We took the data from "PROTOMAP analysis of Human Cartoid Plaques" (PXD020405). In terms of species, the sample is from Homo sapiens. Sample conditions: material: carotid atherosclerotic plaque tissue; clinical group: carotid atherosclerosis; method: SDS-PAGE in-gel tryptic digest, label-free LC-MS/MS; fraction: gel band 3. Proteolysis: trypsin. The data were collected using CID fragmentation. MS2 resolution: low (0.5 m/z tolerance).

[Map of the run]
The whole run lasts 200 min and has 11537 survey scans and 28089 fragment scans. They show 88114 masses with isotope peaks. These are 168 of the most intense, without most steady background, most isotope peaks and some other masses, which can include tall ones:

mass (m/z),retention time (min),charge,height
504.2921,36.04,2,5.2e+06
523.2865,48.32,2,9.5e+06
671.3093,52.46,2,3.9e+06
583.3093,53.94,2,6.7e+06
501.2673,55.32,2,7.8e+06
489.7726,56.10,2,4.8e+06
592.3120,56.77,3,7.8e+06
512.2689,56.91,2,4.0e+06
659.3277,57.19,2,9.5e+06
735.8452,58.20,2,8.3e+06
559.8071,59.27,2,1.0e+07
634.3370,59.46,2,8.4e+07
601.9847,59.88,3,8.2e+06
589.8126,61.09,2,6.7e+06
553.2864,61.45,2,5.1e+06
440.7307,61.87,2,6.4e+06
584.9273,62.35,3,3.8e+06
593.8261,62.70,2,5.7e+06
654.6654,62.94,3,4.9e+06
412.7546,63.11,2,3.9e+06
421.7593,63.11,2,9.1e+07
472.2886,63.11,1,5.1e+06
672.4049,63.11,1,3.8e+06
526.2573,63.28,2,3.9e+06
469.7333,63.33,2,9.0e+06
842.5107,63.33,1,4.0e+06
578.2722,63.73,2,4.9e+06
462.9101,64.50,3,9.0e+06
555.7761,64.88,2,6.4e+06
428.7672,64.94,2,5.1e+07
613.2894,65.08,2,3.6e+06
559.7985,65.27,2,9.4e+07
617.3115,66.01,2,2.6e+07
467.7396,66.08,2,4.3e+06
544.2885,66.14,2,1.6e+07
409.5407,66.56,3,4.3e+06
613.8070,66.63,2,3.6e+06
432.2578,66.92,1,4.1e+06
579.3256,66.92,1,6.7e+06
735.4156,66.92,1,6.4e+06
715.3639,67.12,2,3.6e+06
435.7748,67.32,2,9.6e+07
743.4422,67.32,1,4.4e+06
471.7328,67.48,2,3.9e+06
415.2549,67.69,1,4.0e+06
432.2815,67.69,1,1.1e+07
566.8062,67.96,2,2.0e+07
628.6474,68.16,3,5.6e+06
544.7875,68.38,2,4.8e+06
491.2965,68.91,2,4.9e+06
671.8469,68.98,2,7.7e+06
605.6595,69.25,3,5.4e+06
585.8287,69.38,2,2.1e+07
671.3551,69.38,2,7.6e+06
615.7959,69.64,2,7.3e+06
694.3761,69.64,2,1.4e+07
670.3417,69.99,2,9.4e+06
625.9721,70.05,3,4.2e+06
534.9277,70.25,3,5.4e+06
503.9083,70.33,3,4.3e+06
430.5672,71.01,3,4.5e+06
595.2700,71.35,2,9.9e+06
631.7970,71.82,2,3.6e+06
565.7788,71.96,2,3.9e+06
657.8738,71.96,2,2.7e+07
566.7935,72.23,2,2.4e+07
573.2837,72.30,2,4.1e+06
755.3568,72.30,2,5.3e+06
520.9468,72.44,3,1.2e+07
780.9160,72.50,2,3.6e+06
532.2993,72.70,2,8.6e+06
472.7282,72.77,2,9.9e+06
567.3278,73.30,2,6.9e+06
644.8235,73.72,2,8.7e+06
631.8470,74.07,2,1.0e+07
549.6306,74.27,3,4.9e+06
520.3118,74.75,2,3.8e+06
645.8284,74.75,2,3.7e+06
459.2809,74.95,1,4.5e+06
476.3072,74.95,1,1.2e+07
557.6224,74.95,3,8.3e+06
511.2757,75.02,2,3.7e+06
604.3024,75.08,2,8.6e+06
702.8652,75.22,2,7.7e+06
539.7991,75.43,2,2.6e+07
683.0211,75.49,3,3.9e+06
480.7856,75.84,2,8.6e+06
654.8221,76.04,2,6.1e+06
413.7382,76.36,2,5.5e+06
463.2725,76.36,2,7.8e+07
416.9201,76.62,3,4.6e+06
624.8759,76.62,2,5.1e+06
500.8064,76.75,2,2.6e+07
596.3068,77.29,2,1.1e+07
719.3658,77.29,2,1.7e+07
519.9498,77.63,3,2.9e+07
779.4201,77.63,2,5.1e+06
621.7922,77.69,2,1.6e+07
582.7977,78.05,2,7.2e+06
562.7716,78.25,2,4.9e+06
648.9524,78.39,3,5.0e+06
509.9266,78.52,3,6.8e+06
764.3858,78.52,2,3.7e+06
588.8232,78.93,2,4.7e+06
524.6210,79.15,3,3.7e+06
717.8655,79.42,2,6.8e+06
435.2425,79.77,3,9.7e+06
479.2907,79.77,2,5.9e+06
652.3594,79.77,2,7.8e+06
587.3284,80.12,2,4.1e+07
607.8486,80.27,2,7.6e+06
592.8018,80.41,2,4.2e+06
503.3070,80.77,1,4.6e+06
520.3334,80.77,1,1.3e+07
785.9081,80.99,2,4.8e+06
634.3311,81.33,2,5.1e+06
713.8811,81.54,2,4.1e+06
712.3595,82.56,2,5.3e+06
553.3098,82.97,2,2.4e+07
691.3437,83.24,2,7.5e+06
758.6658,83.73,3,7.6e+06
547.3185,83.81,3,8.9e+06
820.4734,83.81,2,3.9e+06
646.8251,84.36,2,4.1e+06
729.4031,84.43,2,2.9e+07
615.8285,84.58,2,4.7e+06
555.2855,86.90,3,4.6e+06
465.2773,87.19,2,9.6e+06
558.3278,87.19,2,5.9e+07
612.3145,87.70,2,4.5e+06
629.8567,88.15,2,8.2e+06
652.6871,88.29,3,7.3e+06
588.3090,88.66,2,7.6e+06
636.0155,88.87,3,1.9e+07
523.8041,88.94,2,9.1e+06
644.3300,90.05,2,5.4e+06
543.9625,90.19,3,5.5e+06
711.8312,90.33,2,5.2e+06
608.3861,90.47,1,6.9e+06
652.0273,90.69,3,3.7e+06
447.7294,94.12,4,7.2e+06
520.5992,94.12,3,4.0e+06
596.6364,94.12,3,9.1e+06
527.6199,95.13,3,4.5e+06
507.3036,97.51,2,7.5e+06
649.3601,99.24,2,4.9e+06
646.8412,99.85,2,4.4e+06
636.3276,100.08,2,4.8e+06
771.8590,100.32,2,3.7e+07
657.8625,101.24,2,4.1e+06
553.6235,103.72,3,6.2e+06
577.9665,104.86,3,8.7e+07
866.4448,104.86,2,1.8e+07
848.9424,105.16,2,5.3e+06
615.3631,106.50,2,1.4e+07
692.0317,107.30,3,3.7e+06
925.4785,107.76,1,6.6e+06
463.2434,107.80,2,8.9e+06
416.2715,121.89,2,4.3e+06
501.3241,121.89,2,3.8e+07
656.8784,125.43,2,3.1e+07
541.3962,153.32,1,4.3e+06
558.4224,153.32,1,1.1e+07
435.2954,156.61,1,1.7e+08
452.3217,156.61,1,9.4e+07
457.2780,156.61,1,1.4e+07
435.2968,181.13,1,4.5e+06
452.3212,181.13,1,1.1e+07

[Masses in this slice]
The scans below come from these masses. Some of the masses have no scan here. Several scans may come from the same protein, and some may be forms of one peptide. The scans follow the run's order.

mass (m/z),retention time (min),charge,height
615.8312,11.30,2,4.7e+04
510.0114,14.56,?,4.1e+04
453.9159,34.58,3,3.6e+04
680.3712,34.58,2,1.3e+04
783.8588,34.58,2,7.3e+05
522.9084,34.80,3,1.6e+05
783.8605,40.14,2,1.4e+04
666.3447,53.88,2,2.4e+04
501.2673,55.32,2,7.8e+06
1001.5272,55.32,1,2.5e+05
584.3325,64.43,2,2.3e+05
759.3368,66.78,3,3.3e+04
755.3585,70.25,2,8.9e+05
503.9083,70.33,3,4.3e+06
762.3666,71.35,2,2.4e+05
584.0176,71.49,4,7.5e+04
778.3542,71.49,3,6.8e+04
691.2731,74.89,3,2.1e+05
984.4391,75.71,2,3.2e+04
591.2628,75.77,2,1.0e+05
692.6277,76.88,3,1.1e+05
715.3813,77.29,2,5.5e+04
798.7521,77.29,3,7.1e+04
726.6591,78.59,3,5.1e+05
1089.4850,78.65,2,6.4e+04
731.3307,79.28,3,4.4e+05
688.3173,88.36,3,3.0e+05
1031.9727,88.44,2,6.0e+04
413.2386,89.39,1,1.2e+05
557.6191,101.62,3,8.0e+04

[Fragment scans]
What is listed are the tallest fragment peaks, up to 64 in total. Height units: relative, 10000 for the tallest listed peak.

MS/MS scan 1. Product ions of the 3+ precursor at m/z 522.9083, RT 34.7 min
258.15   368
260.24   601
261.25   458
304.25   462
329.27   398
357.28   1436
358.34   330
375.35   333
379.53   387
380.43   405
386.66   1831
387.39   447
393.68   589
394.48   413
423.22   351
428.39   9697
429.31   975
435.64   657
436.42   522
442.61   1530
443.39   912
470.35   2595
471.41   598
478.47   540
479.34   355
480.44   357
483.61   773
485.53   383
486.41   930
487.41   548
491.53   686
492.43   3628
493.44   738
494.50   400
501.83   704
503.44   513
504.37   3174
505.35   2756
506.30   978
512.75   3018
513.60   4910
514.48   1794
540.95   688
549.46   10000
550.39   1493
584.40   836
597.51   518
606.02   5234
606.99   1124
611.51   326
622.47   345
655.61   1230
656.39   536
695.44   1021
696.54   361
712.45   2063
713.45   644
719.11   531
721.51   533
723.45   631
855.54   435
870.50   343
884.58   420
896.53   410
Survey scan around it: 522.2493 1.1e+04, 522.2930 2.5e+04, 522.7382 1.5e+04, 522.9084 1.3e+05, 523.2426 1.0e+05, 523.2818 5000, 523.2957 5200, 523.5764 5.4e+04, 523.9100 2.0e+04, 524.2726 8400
Leading candidate: AGEVINQPM(ox)MM(diox)AAR [0.55]; alternatively AGEVINQPM(ox)M(diox)MAAR [0.25]
The peaks do not settle the modification site.
Fragment ions (best match): 258.15 -> b3 | 357.28 -> b4 | 358.34 -> b4 iso1 | 428.39 -> y7++ | 470.35 -> b5 | 471.41 -> b5 iso1 | 480.44 -> y4 | 492.43 -> y8++ | 549.46 -> y9++ | 584.40 -> b6 | 606.02 -> y10++ | 655.61 -> y11++ | 695.44 -> b7-NH3 | 696.54 -> b7-NH3 iso1 | 712.45 -> b7 | 713.45 -> b7 iso1 | 855.54 -> y7

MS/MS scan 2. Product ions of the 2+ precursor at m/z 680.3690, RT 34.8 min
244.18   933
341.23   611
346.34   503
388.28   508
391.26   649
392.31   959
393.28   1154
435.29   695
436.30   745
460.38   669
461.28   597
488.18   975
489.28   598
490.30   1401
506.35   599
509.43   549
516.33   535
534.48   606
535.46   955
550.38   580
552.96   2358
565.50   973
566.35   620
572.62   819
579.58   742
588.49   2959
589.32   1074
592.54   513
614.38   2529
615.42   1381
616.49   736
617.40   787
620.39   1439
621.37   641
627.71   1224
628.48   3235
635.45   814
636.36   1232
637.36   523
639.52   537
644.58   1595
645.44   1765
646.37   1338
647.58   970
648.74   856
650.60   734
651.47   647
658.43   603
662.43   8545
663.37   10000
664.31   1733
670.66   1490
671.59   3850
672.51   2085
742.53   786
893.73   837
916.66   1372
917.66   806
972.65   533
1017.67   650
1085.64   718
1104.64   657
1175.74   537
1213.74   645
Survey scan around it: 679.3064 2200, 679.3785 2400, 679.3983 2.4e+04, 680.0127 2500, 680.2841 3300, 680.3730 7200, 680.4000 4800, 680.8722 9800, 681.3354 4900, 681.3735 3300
Leading candidate: ALASTC(pam)KPELQK [0.90]
Fragment ions: 388.28 -> y3 | 509.43 -> y8++ | 552.96 -> y9++ | 588.49 -> y10++ | 614.38 -> y5 | 671.59 -> p-H2O++ | 742.53 -> y6 | 916.66 -> y7 | 917.66 -> y7 iso1 | 972.65 -> b9 | 1017.67 -> y8 | 1085.64 -> b10 | 1104.64 -> y9 | 1175.74 -> y10 | 1213.74 -> b11

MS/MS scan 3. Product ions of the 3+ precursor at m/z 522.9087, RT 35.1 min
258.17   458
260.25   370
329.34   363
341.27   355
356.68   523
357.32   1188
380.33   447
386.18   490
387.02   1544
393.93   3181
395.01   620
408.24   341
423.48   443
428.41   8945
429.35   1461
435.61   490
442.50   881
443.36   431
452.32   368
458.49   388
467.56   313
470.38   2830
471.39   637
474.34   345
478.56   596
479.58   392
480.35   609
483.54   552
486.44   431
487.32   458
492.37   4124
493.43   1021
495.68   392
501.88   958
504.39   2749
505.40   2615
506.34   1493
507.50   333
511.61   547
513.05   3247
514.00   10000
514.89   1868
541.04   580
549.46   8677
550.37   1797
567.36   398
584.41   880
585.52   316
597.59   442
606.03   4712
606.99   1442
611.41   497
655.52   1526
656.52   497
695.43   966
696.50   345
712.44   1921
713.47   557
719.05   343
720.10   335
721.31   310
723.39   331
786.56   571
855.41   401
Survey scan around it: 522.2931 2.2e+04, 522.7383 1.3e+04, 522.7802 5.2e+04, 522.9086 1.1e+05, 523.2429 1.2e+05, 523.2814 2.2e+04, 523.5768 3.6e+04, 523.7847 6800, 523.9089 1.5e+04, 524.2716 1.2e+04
Leading candidate: AGEVINQPM(ox)MM(diox)AAR [0.70]; alternatively AGEVINQPM(ox)M(diox)MAAR [0.10]; alternatively AGEVINQP(ox)MMM(diox)AAR [0.05]
The peaks do not settle the modification site.
Fragment ions (best match): 258.17 -> b3 | 357.32 -> b4 | 428.41 -> y7++ | 452.32 -> b5-H2O | 470.38 -> b5 | 471.39 -> b5 iso1 | 480.35 -> y4 | 492.37 -> y8++ | 549.46 -> y9++ | 584.41 -> b6 | 585.52 -> b6 iso1 | 606.03 -> y10++ | 611.41 -> y5 | 655.52 -> y11++ | 712.44 -> b7 | 713.47 -> b7 iso1 | 855.41 -> y7

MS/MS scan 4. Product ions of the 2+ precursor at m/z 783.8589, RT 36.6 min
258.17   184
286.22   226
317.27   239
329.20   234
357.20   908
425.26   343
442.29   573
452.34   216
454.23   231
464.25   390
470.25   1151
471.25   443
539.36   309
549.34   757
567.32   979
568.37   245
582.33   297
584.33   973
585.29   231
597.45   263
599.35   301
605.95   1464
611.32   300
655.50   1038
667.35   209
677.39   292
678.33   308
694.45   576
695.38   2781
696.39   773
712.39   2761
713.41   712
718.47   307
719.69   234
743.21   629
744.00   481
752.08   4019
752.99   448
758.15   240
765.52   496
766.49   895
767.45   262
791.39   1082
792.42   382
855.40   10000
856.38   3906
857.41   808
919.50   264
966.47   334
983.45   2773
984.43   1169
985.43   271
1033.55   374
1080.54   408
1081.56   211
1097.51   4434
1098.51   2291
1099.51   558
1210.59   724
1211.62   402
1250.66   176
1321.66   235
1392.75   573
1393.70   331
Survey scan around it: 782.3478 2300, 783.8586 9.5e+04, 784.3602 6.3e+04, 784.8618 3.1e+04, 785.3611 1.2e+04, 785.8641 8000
Leading candidate: AGEVINQPM(ox)M(diox)MAAR [0.40]; alternatively AGEVINQPM(ox)MM(diox)AAR [0.40]; alternatively AGEVINQPMM(ox)M(diox)AAR [0.05]
The peaks do not settle the modification site.
Fragment ions (best match): 258.17 -> b3 | 317.27 -> y3 | 329.20 -> a4 | 357.20 -> b4 | 442.29 -> a5 | 452.34 -> b5-H2O | 470.25 -> b5 | 471.25 -> b5 iso1 | 549.34 -> y9++ | 567.32 -> b6-NH3 | 568.37 -> b6-NH3 iso1 | 584.33 -> b6 | 585.29 -> b6 iso1 | 605.95 -> y10++ | 611.32 -> y5 | 655.50 -> y11++ | 694.45 -> b7-H2O | 695.38 -> b7-NH3 | 696.39 -> b7-NH3 iso1 | 712.39 -> b7 | 713.41 -> b7 iso1 | 791.39 -> b8-H2O | 855.40 -> y7 | 856.38 -> y7 iso1 | 966.47 -> y8-NH3 | 983.45 -> y8 | 984.43 -> y8 iso1 | 1080.54 -> y9-NH3 | 1081.56 -> y9-NH3 iso1 | 1097.51 -> y9 | 1098.51 -> y9 iso1 | 1210.59 -> y10 | 1211.62 -> y10 iso1 | 1250.66 -> b11 | 1321.66 -> b12 | 1392.75 -> b13 | 1393.70 -> b13 iso1

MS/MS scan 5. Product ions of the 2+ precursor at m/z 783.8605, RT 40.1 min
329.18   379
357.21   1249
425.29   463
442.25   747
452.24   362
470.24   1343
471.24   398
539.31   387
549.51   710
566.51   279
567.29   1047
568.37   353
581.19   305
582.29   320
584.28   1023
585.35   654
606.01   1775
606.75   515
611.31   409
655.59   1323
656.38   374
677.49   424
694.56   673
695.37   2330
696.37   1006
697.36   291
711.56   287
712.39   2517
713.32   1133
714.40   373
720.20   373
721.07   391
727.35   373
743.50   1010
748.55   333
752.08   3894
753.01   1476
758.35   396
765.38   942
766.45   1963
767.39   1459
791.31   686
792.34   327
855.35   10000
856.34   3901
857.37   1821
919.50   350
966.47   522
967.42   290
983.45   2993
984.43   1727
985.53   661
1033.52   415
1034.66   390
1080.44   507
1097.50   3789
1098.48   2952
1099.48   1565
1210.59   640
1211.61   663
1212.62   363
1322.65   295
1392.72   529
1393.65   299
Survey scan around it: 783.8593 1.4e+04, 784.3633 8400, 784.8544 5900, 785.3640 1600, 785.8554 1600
Leading candidate: AGEVINQPM(ox)M(diox)MAAR [0.70]; alternatively AGEVINQPMM(diox)M(ox)AAR [0.10]; alternatively AGEVINQPM(diox)MM(ox)AAR [0.10]
The peaks do not settle the modification site.
Fragment ions (best match): 329.18 -> a4 | 357.21 -> b4 | 442.25 -> a5 | 452.24 -> b5-H2O | 470.24 -> b5 | 471.24 -> b5 iso1 | 567.29 -> b6-NH3 | 568.37 -> b6-NH3 iso1 | 584.28 -> b6 | 606.01 -> y10++ | 611.31 -> y5 | 655.59 -> y11++ | 695.37 -> b7-NH3 | 696.37 -> b7-NH3 iso1 | 712.39 -> b7 | 713.32 -> b7 iso1 | 748.55 -> y13++ | 758.35 -> y6 | 855.35 -> y7 | 856.34 -> y7 iso1 | 966.47 -> y8-NH3 | 967.42 -> y8-NH3 iso1 | 983.45 -> y8 | 984.43 -> y8 iso1 | 1080.44 -> y9-NH3 | 1097.50 -> y9 | 1098.48 -> y9 iso1 | 1210.59 -> y10 | 1392.72 -> b13 | 1393.65 -> b13 iso1

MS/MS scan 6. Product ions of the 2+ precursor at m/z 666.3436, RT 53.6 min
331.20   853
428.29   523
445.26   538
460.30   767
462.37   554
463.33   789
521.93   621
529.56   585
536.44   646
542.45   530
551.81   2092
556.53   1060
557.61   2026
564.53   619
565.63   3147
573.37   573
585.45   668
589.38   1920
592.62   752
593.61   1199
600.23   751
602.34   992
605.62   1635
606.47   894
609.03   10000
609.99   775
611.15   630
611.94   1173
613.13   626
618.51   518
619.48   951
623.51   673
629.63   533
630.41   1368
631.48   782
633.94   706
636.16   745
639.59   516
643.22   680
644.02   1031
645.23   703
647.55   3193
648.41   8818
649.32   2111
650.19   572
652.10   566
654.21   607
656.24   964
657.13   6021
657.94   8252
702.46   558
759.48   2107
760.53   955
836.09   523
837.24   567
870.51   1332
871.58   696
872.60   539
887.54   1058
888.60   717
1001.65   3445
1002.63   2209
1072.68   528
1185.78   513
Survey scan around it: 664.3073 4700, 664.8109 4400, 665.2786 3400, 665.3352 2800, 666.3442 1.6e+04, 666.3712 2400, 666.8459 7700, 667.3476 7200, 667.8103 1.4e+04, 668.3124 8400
Leading candidate: NSKN(deam)QGIEEALK [0.65]; alternatively N(deam)SKNQGIEEALK [0.30]
The peaks do not settle the modification site.
Fragment ions (best match): 331.20 -> y3 | 428.29 -> b4-NH3 | 445.26 -> b4 | 460.30 -> y4 | 565.63 -> y10++ | 573.37 -> b5 | 589.38 -> y5 | 593.61 -> b11++ | 602.34 -> a6 | 630.41 -> b6 | 657.13 -> p-H2O++ | 702.46 -> y6 | 759.48 -> y7 | 760.53 -> y7 iso1 | 870.51 -> y8-NH3 | 871.58 -> y8-NH3 iso1 | 887.54 -> y8 | 888.60 -> y8 iso1 | 1001.65 -> b9 | 1002.63 -> y9 | 1072.68 -> b10 | 1185.78 -> b11

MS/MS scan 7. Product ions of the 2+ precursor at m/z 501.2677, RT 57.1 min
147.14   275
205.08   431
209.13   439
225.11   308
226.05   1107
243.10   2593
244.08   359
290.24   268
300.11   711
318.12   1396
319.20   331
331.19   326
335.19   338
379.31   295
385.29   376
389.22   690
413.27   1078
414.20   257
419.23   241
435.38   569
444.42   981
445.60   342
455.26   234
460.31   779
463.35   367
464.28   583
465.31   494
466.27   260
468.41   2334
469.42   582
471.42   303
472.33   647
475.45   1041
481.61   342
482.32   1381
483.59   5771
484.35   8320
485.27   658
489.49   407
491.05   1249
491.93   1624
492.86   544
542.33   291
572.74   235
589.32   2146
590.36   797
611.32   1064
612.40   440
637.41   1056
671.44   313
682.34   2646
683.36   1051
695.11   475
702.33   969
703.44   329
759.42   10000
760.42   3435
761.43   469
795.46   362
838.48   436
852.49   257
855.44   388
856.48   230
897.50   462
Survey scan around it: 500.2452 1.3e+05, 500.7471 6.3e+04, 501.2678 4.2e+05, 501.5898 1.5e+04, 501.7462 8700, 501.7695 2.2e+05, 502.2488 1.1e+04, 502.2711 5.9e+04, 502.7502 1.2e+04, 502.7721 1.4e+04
Leading candidate: NQGIEEALK [0.99]
Fragment ions: 147.14 -> y1 | 225.11 -> b2-H2O | 226.05 -> b2-NH3 | 243.10 -> b2 | 300.11 -> b3 | 331.19 -> y3 | 413.27 -> b4 | 414.20 -> b4 iso1 | 444.42 -> y8++ | 460.31 -> y4 | 542.33 -> b5 | 589.32 -> y5 | 590.36 -> y5 iso1 | 671.44 -> b6 | 702.33 -> y6 | 703.44 -> y6 iso1 | 759.42 -> y7 | 760.42 -> y7 iso1 | 838.48 -> b8-NH3 | 855.44 -> b8 | 856.48 -> b8 iso1

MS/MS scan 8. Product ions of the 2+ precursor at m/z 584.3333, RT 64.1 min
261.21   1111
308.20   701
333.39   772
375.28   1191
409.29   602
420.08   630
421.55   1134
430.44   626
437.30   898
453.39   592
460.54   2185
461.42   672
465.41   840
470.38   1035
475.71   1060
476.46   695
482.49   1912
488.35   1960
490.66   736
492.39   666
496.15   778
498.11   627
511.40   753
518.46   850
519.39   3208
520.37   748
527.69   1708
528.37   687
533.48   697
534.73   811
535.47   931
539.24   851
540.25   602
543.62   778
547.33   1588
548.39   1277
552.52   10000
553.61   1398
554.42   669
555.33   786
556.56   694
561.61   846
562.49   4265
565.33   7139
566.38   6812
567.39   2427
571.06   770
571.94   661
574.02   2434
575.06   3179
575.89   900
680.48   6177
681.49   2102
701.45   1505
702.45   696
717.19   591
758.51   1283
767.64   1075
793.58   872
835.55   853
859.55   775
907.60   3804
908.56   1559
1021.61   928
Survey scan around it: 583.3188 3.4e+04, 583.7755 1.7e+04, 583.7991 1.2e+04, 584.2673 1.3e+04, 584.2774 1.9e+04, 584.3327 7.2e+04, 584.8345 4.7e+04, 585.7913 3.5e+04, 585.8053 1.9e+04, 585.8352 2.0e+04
Leading candidate: LM(ox)NLPLHSVK [0.99]
Fragment ions: 261.21 -> b2 | 333.39 -> y3 | 375.28 -> b3 | 470.38 -> y4 | 488.35 -> b4 | 575.06 -> p-H2O++ | 680.48 -> y6 | 681.49 -> y6 iso1 | 793.58 -> y7 | 835.55 -> b7 | 907.60 -> y8 | 908.56 -> y8 iso1 | 1021.61 -> b9

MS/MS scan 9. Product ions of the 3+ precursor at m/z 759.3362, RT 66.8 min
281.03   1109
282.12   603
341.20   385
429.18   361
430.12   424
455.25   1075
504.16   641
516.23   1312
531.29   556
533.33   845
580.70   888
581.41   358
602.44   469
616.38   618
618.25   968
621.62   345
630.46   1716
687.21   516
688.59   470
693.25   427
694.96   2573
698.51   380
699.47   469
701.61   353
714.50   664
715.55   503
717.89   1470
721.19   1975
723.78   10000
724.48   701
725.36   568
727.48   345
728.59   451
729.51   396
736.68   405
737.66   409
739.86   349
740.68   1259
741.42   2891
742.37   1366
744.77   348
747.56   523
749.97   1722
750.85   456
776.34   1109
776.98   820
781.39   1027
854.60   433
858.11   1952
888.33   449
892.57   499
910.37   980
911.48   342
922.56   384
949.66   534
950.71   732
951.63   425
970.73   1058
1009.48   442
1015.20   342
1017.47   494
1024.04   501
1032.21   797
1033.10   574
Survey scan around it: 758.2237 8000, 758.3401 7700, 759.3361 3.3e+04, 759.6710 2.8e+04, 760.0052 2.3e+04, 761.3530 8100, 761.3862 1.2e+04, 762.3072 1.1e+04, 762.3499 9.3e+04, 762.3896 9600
Leading candidate: TKEEYGHSEVVEYYC(cam)NP(ox)R [0.35]
Fragment ions: 341.20 -> b3-H2O | 531.29 -> b9++ | 580.70 -> b10++ | 630.46 -> b11++ | 694.96 -> b12++ | 858.11 -> b14++ | 888.33 -> y6 | 1017.47 -> y7 | 1024.04 -> y16++

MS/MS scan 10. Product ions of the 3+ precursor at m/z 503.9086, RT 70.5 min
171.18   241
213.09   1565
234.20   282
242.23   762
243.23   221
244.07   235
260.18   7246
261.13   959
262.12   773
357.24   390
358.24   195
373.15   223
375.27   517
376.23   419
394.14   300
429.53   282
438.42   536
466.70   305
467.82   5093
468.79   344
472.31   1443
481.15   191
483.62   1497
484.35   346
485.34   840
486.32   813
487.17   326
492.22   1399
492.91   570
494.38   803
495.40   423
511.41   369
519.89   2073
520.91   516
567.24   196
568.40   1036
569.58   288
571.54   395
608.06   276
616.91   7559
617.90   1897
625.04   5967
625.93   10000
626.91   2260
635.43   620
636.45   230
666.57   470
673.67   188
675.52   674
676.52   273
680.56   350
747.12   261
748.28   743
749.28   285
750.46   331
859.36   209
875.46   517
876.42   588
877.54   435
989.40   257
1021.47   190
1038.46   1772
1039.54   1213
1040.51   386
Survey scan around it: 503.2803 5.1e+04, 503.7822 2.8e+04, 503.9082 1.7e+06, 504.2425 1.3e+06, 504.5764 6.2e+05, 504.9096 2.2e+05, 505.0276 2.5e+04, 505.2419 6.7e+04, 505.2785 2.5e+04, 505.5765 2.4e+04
Leading candidate: C(cam)TLKPC(cam)DYPDIK [0.99]
Fragment ions: 234.20 -> a2 | 242.23 -> y2-H2O | 244.07 -> b2-H2O | 260.18 -> y2 | 438.42 -> b7++ | 472.31 -> y4 | 485.34 -> b4-H2O | 519.89 -> b8++ | 568.40 -> y9++ or b9++ | 616.91 -> b10-H2O++ | 625.04 -> y10++ | 625.93 -> b10++ | 635.43 -> y5 | 636.45 -> y5 iso1 | 675.52 -> y11++ | 750.46 -> y6 | 875.46 -> b7 | 1021.47 -> b8-NH3 | 1038.46 -> b8 | 1039.54 -> b8 iso1

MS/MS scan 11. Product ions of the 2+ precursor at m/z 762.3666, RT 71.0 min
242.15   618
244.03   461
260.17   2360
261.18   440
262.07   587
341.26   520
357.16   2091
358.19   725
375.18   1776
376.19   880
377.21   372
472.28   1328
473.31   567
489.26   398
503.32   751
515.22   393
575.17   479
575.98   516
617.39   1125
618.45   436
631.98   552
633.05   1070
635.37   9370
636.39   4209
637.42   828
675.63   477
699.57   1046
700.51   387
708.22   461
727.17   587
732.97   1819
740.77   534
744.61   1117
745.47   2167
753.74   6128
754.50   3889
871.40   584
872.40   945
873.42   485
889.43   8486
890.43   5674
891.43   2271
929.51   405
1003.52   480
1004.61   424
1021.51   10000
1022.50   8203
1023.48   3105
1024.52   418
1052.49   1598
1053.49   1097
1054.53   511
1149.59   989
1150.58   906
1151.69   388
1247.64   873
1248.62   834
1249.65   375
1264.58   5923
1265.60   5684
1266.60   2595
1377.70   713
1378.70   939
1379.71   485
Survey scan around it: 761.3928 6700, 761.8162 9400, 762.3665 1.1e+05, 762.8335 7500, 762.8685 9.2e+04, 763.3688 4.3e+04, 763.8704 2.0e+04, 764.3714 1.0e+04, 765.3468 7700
Against scan 10, this peptide measures about 14.01 Da heavier. Recurring here: that scan's y2, y4 and y5. Shifted by that mass, divided by the ion's charge: that scan's b7 to 889.43, b8 to 1052.49, b10++ to 633.05, y10++ to 631.98.
Leading candidate: C(cam)TLKPC(pam)DYPDIK [0.70]
Fragment ions: 242.15 -> y2-H2O | 244.03 -> b2-H2O | 260.17 -> y2 | 262.07 -> b2 | 357.16 -> b3-H2O | 375.18 -> b3 or y3 | 472.28 -> y4 | 473.31 -> y4 iso1 | 503.32 -> b4 | 617.39 -> y5-H2O | 618.45 -> y5-H2O iso1 | 631.98 -> y10++ | 633.05 -> b10++ | 635.37 -> y5 | 636.39 -> y5 iso1 | 753.74 -> p-H2O++ | 871.40 -> b7-H2O | 872.40 -> b7-NH3 | 873.42 -> b7-NH3 iso1 | 889.43 -> b7 | 890.43 -> b7 iso1 | 1003.52 -> y8-H2O | 1021.51 -> y8 | 1022.50 -> y8 iso1 | 1052.49 -> b8 | 1053.49 -> b8 iso1 | 1149.59 -> y9 | 1150.58 -> y9 iso1 | 1264.58 -> b10 | 1265.60 -> b10 iso1 | 1377.70 -> b11

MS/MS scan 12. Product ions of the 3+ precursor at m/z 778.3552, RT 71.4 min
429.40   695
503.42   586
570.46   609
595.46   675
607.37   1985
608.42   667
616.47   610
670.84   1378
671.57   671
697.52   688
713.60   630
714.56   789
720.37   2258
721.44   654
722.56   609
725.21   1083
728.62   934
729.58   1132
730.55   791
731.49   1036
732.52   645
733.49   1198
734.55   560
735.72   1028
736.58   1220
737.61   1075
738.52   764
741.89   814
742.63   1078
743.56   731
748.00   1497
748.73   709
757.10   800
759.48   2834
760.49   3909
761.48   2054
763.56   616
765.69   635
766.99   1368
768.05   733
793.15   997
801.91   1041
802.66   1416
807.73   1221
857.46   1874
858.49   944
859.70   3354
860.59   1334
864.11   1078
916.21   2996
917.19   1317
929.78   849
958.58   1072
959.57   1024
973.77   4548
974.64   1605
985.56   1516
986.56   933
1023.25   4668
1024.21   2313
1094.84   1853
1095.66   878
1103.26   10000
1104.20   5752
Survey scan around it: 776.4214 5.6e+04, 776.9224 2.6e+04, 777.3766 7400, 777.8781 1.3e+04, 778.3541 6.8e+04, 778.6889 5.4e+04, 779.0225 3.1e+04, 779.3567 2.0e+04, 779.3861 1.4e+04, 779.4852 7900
Leading candidate: KC(cam)VDIDEC(cam)TQVQHLC(cam)SQGR [0.99]
Fragment ions: 503.42 -> b4 | 607.37 -> y5 | 608.42 -> y5 iso1 | 720.37 -> y6 | 721.44 -> y6 iso1 | 731.49 -> b6 | 732.52 -> b6 iso1 | 801.91 -> y13++ | 807.73 -> b13++ | 857.46 -> y7 | 858.49 -> y7 iso1 | 859.70 -> y14++ | 864.11 -> b14++ | 916.21 -> y15++ | 973.77 -> y16++ | 985.56 -> y8 | 986.56 -> y8 iso1 | 1023.25 -> y17++ | 1103.26 -> y18++

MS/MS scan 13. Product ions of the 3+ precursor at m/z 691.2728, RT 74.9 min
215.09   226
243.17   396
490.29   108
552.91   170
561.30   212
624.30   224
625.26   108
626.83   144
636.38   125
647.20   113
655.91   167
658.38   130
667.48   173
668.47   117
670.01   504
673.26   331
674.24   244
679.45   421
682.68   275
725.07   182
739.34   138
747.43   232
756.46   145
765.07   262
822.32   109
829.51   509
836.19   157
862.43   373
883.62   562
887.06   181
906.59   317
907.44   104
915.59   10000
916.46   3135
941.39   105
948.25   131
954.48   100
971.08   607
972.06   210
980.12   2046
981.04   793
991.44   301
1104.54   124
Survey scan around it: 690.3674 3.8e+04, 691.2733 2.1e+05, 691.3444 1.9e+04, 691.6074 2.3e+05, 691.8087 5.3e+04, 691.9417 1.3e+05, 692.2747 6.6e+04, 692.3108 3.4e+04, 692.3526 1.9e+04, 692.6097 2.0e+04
Leading candidate: IEGDEEM(ox)HC(pam)SDDGFWSK [0.70]
Fragment ions: 215.09 -> a2 | 243.17 -> b2 | 624.30 -> y5 | 625.26 -> y5 iso1 | 673.26 -> b6 | 765.07 -> y12++ | 829.51 -> y13++ | 915.59 -> y15++ | 971.08 -> y16-H2O++ | 980.12 -> y16++

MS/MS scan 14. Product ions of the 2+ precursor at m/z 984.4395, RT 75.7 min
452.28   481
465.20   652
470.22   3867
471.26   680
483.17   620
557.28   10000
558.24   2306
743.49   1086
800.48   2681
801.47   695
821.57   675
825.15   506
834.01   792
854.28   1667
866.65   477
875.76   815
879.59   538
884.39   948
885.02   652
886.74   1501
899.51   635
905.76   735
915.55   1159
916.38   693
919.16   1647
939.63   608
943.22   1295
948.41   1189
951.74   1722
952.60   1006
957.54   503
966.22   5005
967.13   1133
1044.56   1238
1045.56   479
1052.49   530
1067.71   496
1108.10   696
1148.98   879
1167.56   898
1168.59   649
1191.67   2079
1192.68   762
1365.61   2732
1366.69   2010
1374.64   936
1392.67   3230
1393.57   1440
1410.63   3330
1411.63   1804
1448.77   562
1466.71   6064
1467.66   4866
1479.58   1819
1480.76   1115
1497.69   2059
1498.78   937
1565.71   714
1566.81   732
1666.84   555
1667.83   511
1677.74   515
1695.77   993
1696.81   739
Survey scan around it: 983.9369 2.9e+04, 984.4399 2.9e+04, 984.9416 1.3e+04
Leading candidate: AQTTVTC(cam)M(diox)ENGWSPTPR [0.90]
Fragment ions: 452.28 -> y4-H2O | 470.22 -> y4 | 471.26 -> y4 iso1 | 483.17 -> b5-H2O | 557.28 -> y5 | 558.24 -> y5 iso1 | 743.49 -> y6 | 800.48 -> y7 | 801.47 -> y7 iso1 | 885.02 -> y15++ | 1467.66 -> y12

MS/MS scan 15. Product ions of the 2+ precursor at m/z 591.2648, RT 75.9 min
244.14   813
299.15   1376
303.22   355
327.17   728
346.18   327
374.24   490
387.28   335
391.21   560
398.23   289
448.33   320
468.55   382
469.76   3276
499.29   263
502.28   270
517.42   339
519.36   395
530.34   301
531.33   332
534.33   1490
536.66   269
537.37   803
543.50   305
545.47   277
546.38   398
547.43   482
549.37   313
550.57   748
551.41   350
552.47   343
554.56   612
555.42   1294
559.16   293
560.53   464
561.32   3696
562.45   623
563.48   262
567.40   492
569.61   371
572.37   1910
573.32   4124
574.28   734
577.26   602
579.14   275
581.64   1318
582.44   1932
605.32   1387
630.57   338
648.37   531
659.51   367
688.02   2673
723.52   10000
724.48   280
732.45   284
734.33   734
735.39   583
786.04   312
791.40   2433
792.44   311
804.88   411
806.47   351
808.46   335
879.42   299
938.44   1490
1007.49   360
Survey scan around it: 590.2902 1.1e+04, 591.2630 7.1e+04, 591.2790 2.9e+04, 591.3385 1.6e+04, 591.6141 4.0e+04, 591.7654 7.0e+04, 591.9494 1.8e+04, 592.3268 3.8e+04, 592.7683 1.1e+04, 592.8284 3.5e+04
Leading candidate: GWFGEAC(cam)AQR [0.99]
Fragment ions: 244.14 -> b2 | 303.22 -> y2 | 374.24 -> y3 | 391.21 -> b3 | 448.33 -> b4 | 469.76 -> y8++ | 534.33 -> y4 | 577.26 -> b5 | 582.44 -> p-H2O++ | 605.32 -> y5 | 648.37 -> b6 | 734.33 -> y6 | 791.40 -> y7 | 792.44 -> y7 iso1 | 808.46 -> b7 | 879.42 -> b8 | 938.44 -> y8 | 1007.49 -> b9

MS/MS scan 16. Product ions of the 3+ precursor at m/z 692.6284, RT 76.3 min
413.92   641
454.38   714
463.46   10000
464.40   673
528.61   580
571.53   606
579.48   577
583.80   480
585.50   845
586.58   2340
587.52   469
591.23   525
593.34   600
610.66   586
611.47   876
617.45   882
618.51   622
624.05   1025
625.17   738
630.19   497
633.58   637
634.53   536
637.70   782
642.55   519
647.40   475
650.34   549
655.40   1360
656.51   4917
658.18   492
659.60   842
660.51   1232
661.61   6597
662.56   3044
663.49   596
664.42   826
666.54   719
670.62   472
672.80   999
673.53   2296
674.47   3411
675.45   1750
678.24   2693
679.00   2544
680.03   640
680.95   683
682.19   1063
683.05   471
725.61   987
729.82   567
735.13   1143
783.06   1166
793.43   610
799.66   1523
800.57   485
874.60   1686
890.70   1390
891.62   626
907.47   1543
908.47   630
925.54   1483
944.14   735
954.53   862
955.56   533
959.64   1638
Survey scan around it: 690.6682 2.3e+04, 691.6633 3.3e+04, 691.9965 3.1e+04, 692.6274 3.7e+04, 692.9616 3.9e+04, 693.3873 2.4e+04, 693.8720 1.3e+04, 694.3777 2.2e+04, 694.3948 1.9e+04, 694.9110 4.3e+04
Leading candidate: unassigned

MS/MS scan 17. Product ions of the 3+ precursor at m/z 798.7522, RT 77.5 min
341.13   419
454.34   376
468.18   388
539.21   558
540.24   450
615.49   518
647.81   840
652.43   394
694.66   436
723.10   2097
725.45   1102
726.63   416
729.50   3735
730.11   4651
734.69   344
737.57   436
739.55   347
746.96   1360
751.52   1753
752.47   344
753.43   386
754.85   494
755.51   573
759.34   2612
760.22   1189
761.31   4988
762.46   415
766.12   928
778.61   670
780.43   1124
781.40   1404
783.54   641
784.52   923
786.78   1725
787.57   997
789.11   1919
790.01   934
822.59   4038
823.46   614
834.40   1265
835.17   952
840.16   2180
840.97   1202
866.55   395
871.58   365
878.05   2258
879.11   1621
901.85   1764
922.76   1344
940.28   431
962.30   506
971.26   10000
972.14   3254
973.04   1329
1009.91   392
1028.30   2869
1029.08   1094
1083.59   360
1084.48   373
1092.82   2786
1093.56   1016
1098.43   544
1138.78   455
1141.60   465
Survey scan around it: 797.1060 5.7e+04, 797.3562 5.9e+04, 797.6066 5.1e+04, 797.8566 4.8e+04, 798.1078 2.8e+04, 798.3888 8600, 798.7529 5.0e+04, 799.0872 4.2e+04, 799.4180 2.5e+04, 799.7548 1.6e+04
Leading candidate: LPENPSLAQGSAGTLPASSRPTSR [0.90]
Fragment ions: 454.34 -> b4 | 647.81 -> y20+++ | 694.66 -> y14++ | 723.10 -> y15++ | 751.52 -> b7 | 752.47 -> b7 iso1 | 761.31 -> y23+++ | 786.78 -> y16++ | 822.59 -> y17++ | 922.76 -> y19++ | 971.26 -> y20++ | 1028.30 -> y21++ | 1092.82 -> y22++

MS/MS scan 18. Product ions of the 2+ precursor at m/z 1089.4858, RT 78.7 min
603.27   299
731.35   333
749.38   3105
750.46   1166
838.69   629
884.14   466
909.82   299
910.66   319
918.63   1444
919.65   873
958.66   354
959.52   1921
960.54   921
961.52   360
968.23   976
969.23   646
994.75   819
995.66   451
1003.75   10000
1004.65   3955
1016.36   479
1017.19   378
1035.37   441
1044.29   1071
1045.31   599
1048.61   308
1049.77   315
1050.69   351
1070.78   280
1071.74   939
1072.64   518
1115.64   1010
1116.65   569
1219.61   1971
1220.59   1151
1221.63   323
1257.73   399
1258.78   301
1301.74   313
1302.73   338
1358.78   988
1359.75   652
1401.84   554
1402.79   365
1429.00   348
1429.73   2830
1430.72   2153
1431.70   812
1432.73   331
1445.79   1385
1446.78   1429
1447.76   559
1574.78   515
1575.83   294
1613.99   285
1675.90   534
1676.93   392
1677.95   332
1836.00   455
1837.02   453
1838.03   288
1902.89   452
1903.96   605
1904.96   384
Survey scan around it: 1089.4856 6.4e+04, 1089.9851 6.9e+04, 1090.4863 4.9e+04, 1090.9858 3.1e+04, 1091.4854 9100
Leading candidate: GDAVC(cam)TESGWRPLPSC(cam)EEK [0.99]
Fragment ions: 731.35 -> y6-H2O | 749.38 -> y6 | 750.46 -> y6 iso1 | 838.69 -> y14++ | 918.63 -> y15++ | 959.52 -> y8 | 960.54 -> y8 iso1 | 968.23 -> y16++ | 994.75 -> y17-H2O++ | 1003.75 -> y17++ | 1115.64 -> y9 | 1116.65 -> y9 iso1 | 1219.61 -> b11 | 1220.59 -> b11 iso1 | 1301.74 -> y10 | 1358.78 -> y11 | 1359.75 -> y11 iso1 | 1429.73 -> b13 | 1430.72 -> b13 iso1 | 1445.79 -> y12 | 1446.78 -> y12 iso1 | 1574.78 -> y13 | 1575.83 -> y13 iso1 | 1675.90 -> y14 | 1676.93 -> y14 iso1 | 1836.00 -> y15 | 1837.02 -> y15 iso1 | 1902.89 -> b17 | 1903.96 -> b17 iso1

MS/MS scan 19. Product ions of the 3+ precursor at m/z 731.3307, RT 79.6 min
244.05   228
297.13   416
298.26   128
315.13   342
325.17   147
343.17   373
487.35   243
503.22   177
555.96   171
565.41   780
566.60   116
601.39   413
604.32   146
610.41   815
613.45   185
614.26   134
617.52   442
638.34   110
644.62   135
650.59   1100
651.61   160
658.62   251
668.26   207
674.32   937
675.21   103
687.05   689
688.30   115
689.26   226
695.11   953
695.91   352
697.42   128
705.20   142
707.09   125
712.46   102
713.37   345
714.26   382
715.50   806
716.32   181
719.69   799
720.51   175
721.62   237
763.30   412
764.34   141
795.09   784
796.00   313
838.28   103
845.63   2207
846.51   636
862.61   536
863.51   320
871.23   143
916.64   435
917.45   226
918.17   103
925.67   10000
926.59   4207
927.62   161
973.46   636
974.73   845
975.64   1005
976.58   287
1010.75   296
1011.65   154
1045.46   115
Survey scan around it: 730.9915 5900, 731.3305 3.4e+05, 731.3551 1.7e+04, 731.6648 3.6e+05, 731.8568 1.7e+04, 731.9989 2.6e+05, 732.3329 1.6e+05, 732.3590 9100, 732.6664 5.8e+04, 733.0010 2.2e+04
Compared with scan 18, the neutral mass is about 14.01 Da heavier. Moved by the same mass, divided by the ion's charge: scan 18's y6 to 763.30, y8 to 973.46, y14++ to 845.63, y15++ to 925.67, y17++ to 1010.75.
Leading candidate: GDAVC(cam)TESGWRPLPSC(pam)EEK [0.70]
Fragment ions: 244.05 -> b3 | 343.17 -> b4 | 565.41 -> y9++ | 610.41 -> b11++ | 650.59 -> y16+++ or b12-NH3++ | 674.32 -> y17+++ | 687.05 -> y11++ | 715.50 -> b13++ | 763.30 -> y6 | 764.34 -> y6 iso1 | 795.09 -> y13++ | 845.63 -> y14++ | 925.67 -> y15++ | 973.46 -> y8 | 974.73 -> y16++ | 1010.75 -> y17++

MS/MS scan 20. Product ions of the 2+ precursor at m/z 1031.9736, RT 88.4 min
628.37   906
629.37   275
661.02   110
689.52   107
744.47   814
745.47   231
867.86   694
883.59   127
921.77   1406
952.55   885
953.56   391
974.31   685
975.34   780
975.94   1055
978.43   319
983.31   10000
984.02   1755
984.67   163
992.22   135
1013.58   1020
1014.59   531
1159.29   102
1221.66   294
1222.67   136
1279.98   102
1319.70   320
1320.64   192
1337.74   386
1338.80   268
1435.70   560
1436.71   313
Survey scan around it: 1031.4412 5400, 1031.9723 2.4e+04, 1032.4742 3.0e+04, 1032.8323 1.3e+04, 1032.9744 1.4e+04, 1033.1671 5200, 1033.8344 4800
Leading candidate: GWLRDPSAS(ph)PGDAGEQAIR [0.85]
Fragment ions: 628.37 -> b5 | 629.37 -> b5 iso1 | 744.47 -> y7 | 745.47 -> y7 iso1 | 883.59 -> b8 | 952.55 -> b9-H3PO4 | 953.56 -> b9-H3PO4 iso1 | 983.31 -> p-H3PO4++ | 1013.58 -> y10 | 1014.59 -> y10 iso1 | 1221.66 -> b12-H3PO4 | 1222.67 -> b12-H3PO4 iso1 | 1319.70 -> b12 | 1337.74 -> y14-H3PO4 | 1338.80 -> y14-H3PO4 iso1 | 1435.70 -> y14 | 1436.71 -> y14 iso1

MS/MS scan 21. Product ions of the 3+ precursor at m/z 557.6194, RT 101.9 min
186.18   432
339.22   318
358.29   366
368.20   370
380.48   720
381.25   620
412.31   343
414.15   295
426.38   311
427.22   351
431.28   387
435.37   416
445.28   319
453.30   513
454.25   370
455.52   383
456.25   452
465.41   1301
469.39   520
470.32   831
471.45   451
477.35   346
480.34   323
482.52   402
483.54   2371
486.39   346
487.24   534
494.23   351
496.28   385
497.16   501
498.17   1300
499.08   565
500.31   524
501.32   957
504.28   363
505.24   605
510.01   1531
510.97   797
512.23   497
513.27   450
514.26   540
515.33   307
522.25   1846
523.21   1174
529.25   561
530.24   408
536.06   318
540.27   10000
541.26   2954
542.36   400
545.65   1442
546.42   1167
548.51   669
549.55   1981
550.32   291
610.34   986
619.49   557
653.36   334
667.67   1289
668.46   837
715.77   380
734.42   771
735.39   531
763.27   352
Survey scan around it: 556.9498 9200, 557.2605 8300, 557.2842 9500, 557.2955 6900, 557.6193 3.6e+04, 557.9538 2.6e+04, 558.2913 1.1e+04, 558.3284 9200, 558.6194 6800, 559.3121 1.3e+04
Leading candidate: (pyro)-QILDEAGKVGELC(cam)AGK [0.99]
Fragment ions: 453.30 -> b4 | 498.17 -> b10++ | 510.01 -> y10++ | 545.65 -> y11++ | 653.36 -> b6 | 667.67 -> y13++

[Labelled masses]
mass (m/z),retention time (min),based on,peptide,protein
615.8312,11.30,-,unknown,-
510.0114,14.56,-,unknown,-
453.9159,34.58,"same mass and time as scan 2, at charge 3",ALASTC(pam)KPELQK,NIBAN1
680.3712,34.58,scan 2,ALASTC(pam)KPELQK,NIBAN1
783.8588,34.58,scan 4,AGEVINQPM(ox)M(diox)MAAR (site uncertain),VCL
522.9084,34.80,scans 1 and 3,AGEVINQPM(ox)MM(diox)AAR (site uncertain),VCL
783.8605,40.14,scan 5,AGEVINQPM(ox)M(diox)MAAR (site uncertain),VCL
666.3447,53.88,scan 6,NSKN(deam)QGIEEALK (site uncertain),VCL
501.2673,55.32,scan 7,NQGIEEALK,VCL
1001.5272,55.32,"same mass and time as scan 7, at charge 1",NQGIEEALK,VCL
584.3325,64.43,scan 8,LM(ox)NLPLHSVK,NIBAN1
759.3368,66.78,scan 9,TKEEYGHSEVVEYYC(cam)NP(ox)R (only a guess),"CFH, if the peptide is right"
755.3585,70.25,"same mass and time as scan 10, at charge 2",C(cam)TLKPC(cam)DYPDIK,CFH
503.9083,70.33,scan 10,C(cam)TLKPC(cam)DYPDIK,CFH
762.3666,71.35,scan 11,C(cam)TLKPC(pam)DYPDIK (uncertain),"CFH, if the peptide is right"
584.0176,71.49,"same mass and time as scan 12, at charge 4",KC(cam)VDIDEC(cam)TQVQHLC(cam)SQGR,LTBP1
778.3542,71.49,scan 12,KC(cam)VDIDEC(cam)TQVQHLC(cam)SQGR,LTBP1
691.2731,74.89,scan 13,IEGDEEM(ox)HC(pam)SDDGFWSK (uncertain),"CFH, if the peptide is right"
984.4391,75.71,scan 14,AQTTVTC(cam)M(diox)ENGWSPTPR,CFH
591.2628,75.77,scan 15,GWFGEAC(cam)AQR,MEGF6
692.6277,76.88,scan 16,unknown,-
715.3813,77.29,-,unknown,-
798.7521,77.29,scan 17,LPENPSLAQGSAGTLPASSRPTSR,MEGF6
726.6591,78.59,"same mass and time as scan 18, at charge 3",GDAVC(cam)TESGWRPLPSC(cam)EEK,CFH
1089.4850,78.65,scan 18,GDAVC(cam)TESGWRPLPSC(cam)EEK,CFH
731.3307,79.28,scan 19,GDAVC(cam)TESGWRPLPSC(pam)EEK (uncertain),"CFH, if the peptide is right"
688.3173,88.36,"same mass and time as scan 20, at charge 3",GWLRDPSAS(ph)PGDAGEQAIR,VCL
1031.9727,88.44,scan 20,GWLRDPSAS(ph)PGDAGEQAIR,VCL
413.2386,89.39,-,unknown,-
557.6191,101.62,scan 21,(pyro)-QILDEAGKVGELC(cam)AGK,VCL

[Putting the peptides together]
- Scans 1, 3, 4, 5, 6, 7, 20 and 21: 5 peptides of Vinculin (VCL, P18206). These scans cover residues 217-228, 282-316 and 890-903 of its 1134 residues.
- Scans 2 and 8: 2 peptides of Protein Niban 1 (NIBAN1, Q9BZQ8). These scans cover residues 396-405 and 511-522 of its 928 residues.
- Scans 10, 14 and 18: 3 peptides of Complement factor H (CFH, P08603). These scans cover residues 247-265, 320-331 and 425-441 of its 1231 residues. Scans 9, 11, 13 and 19 may belong here too.
- Scans 15 and 17: 2 peptides of Multiple epidermal growth factor-like domains protein 6 (MEGF6, O75095). These scans cover residues 1122-1131 and 1511-1534 of its 1541 residues.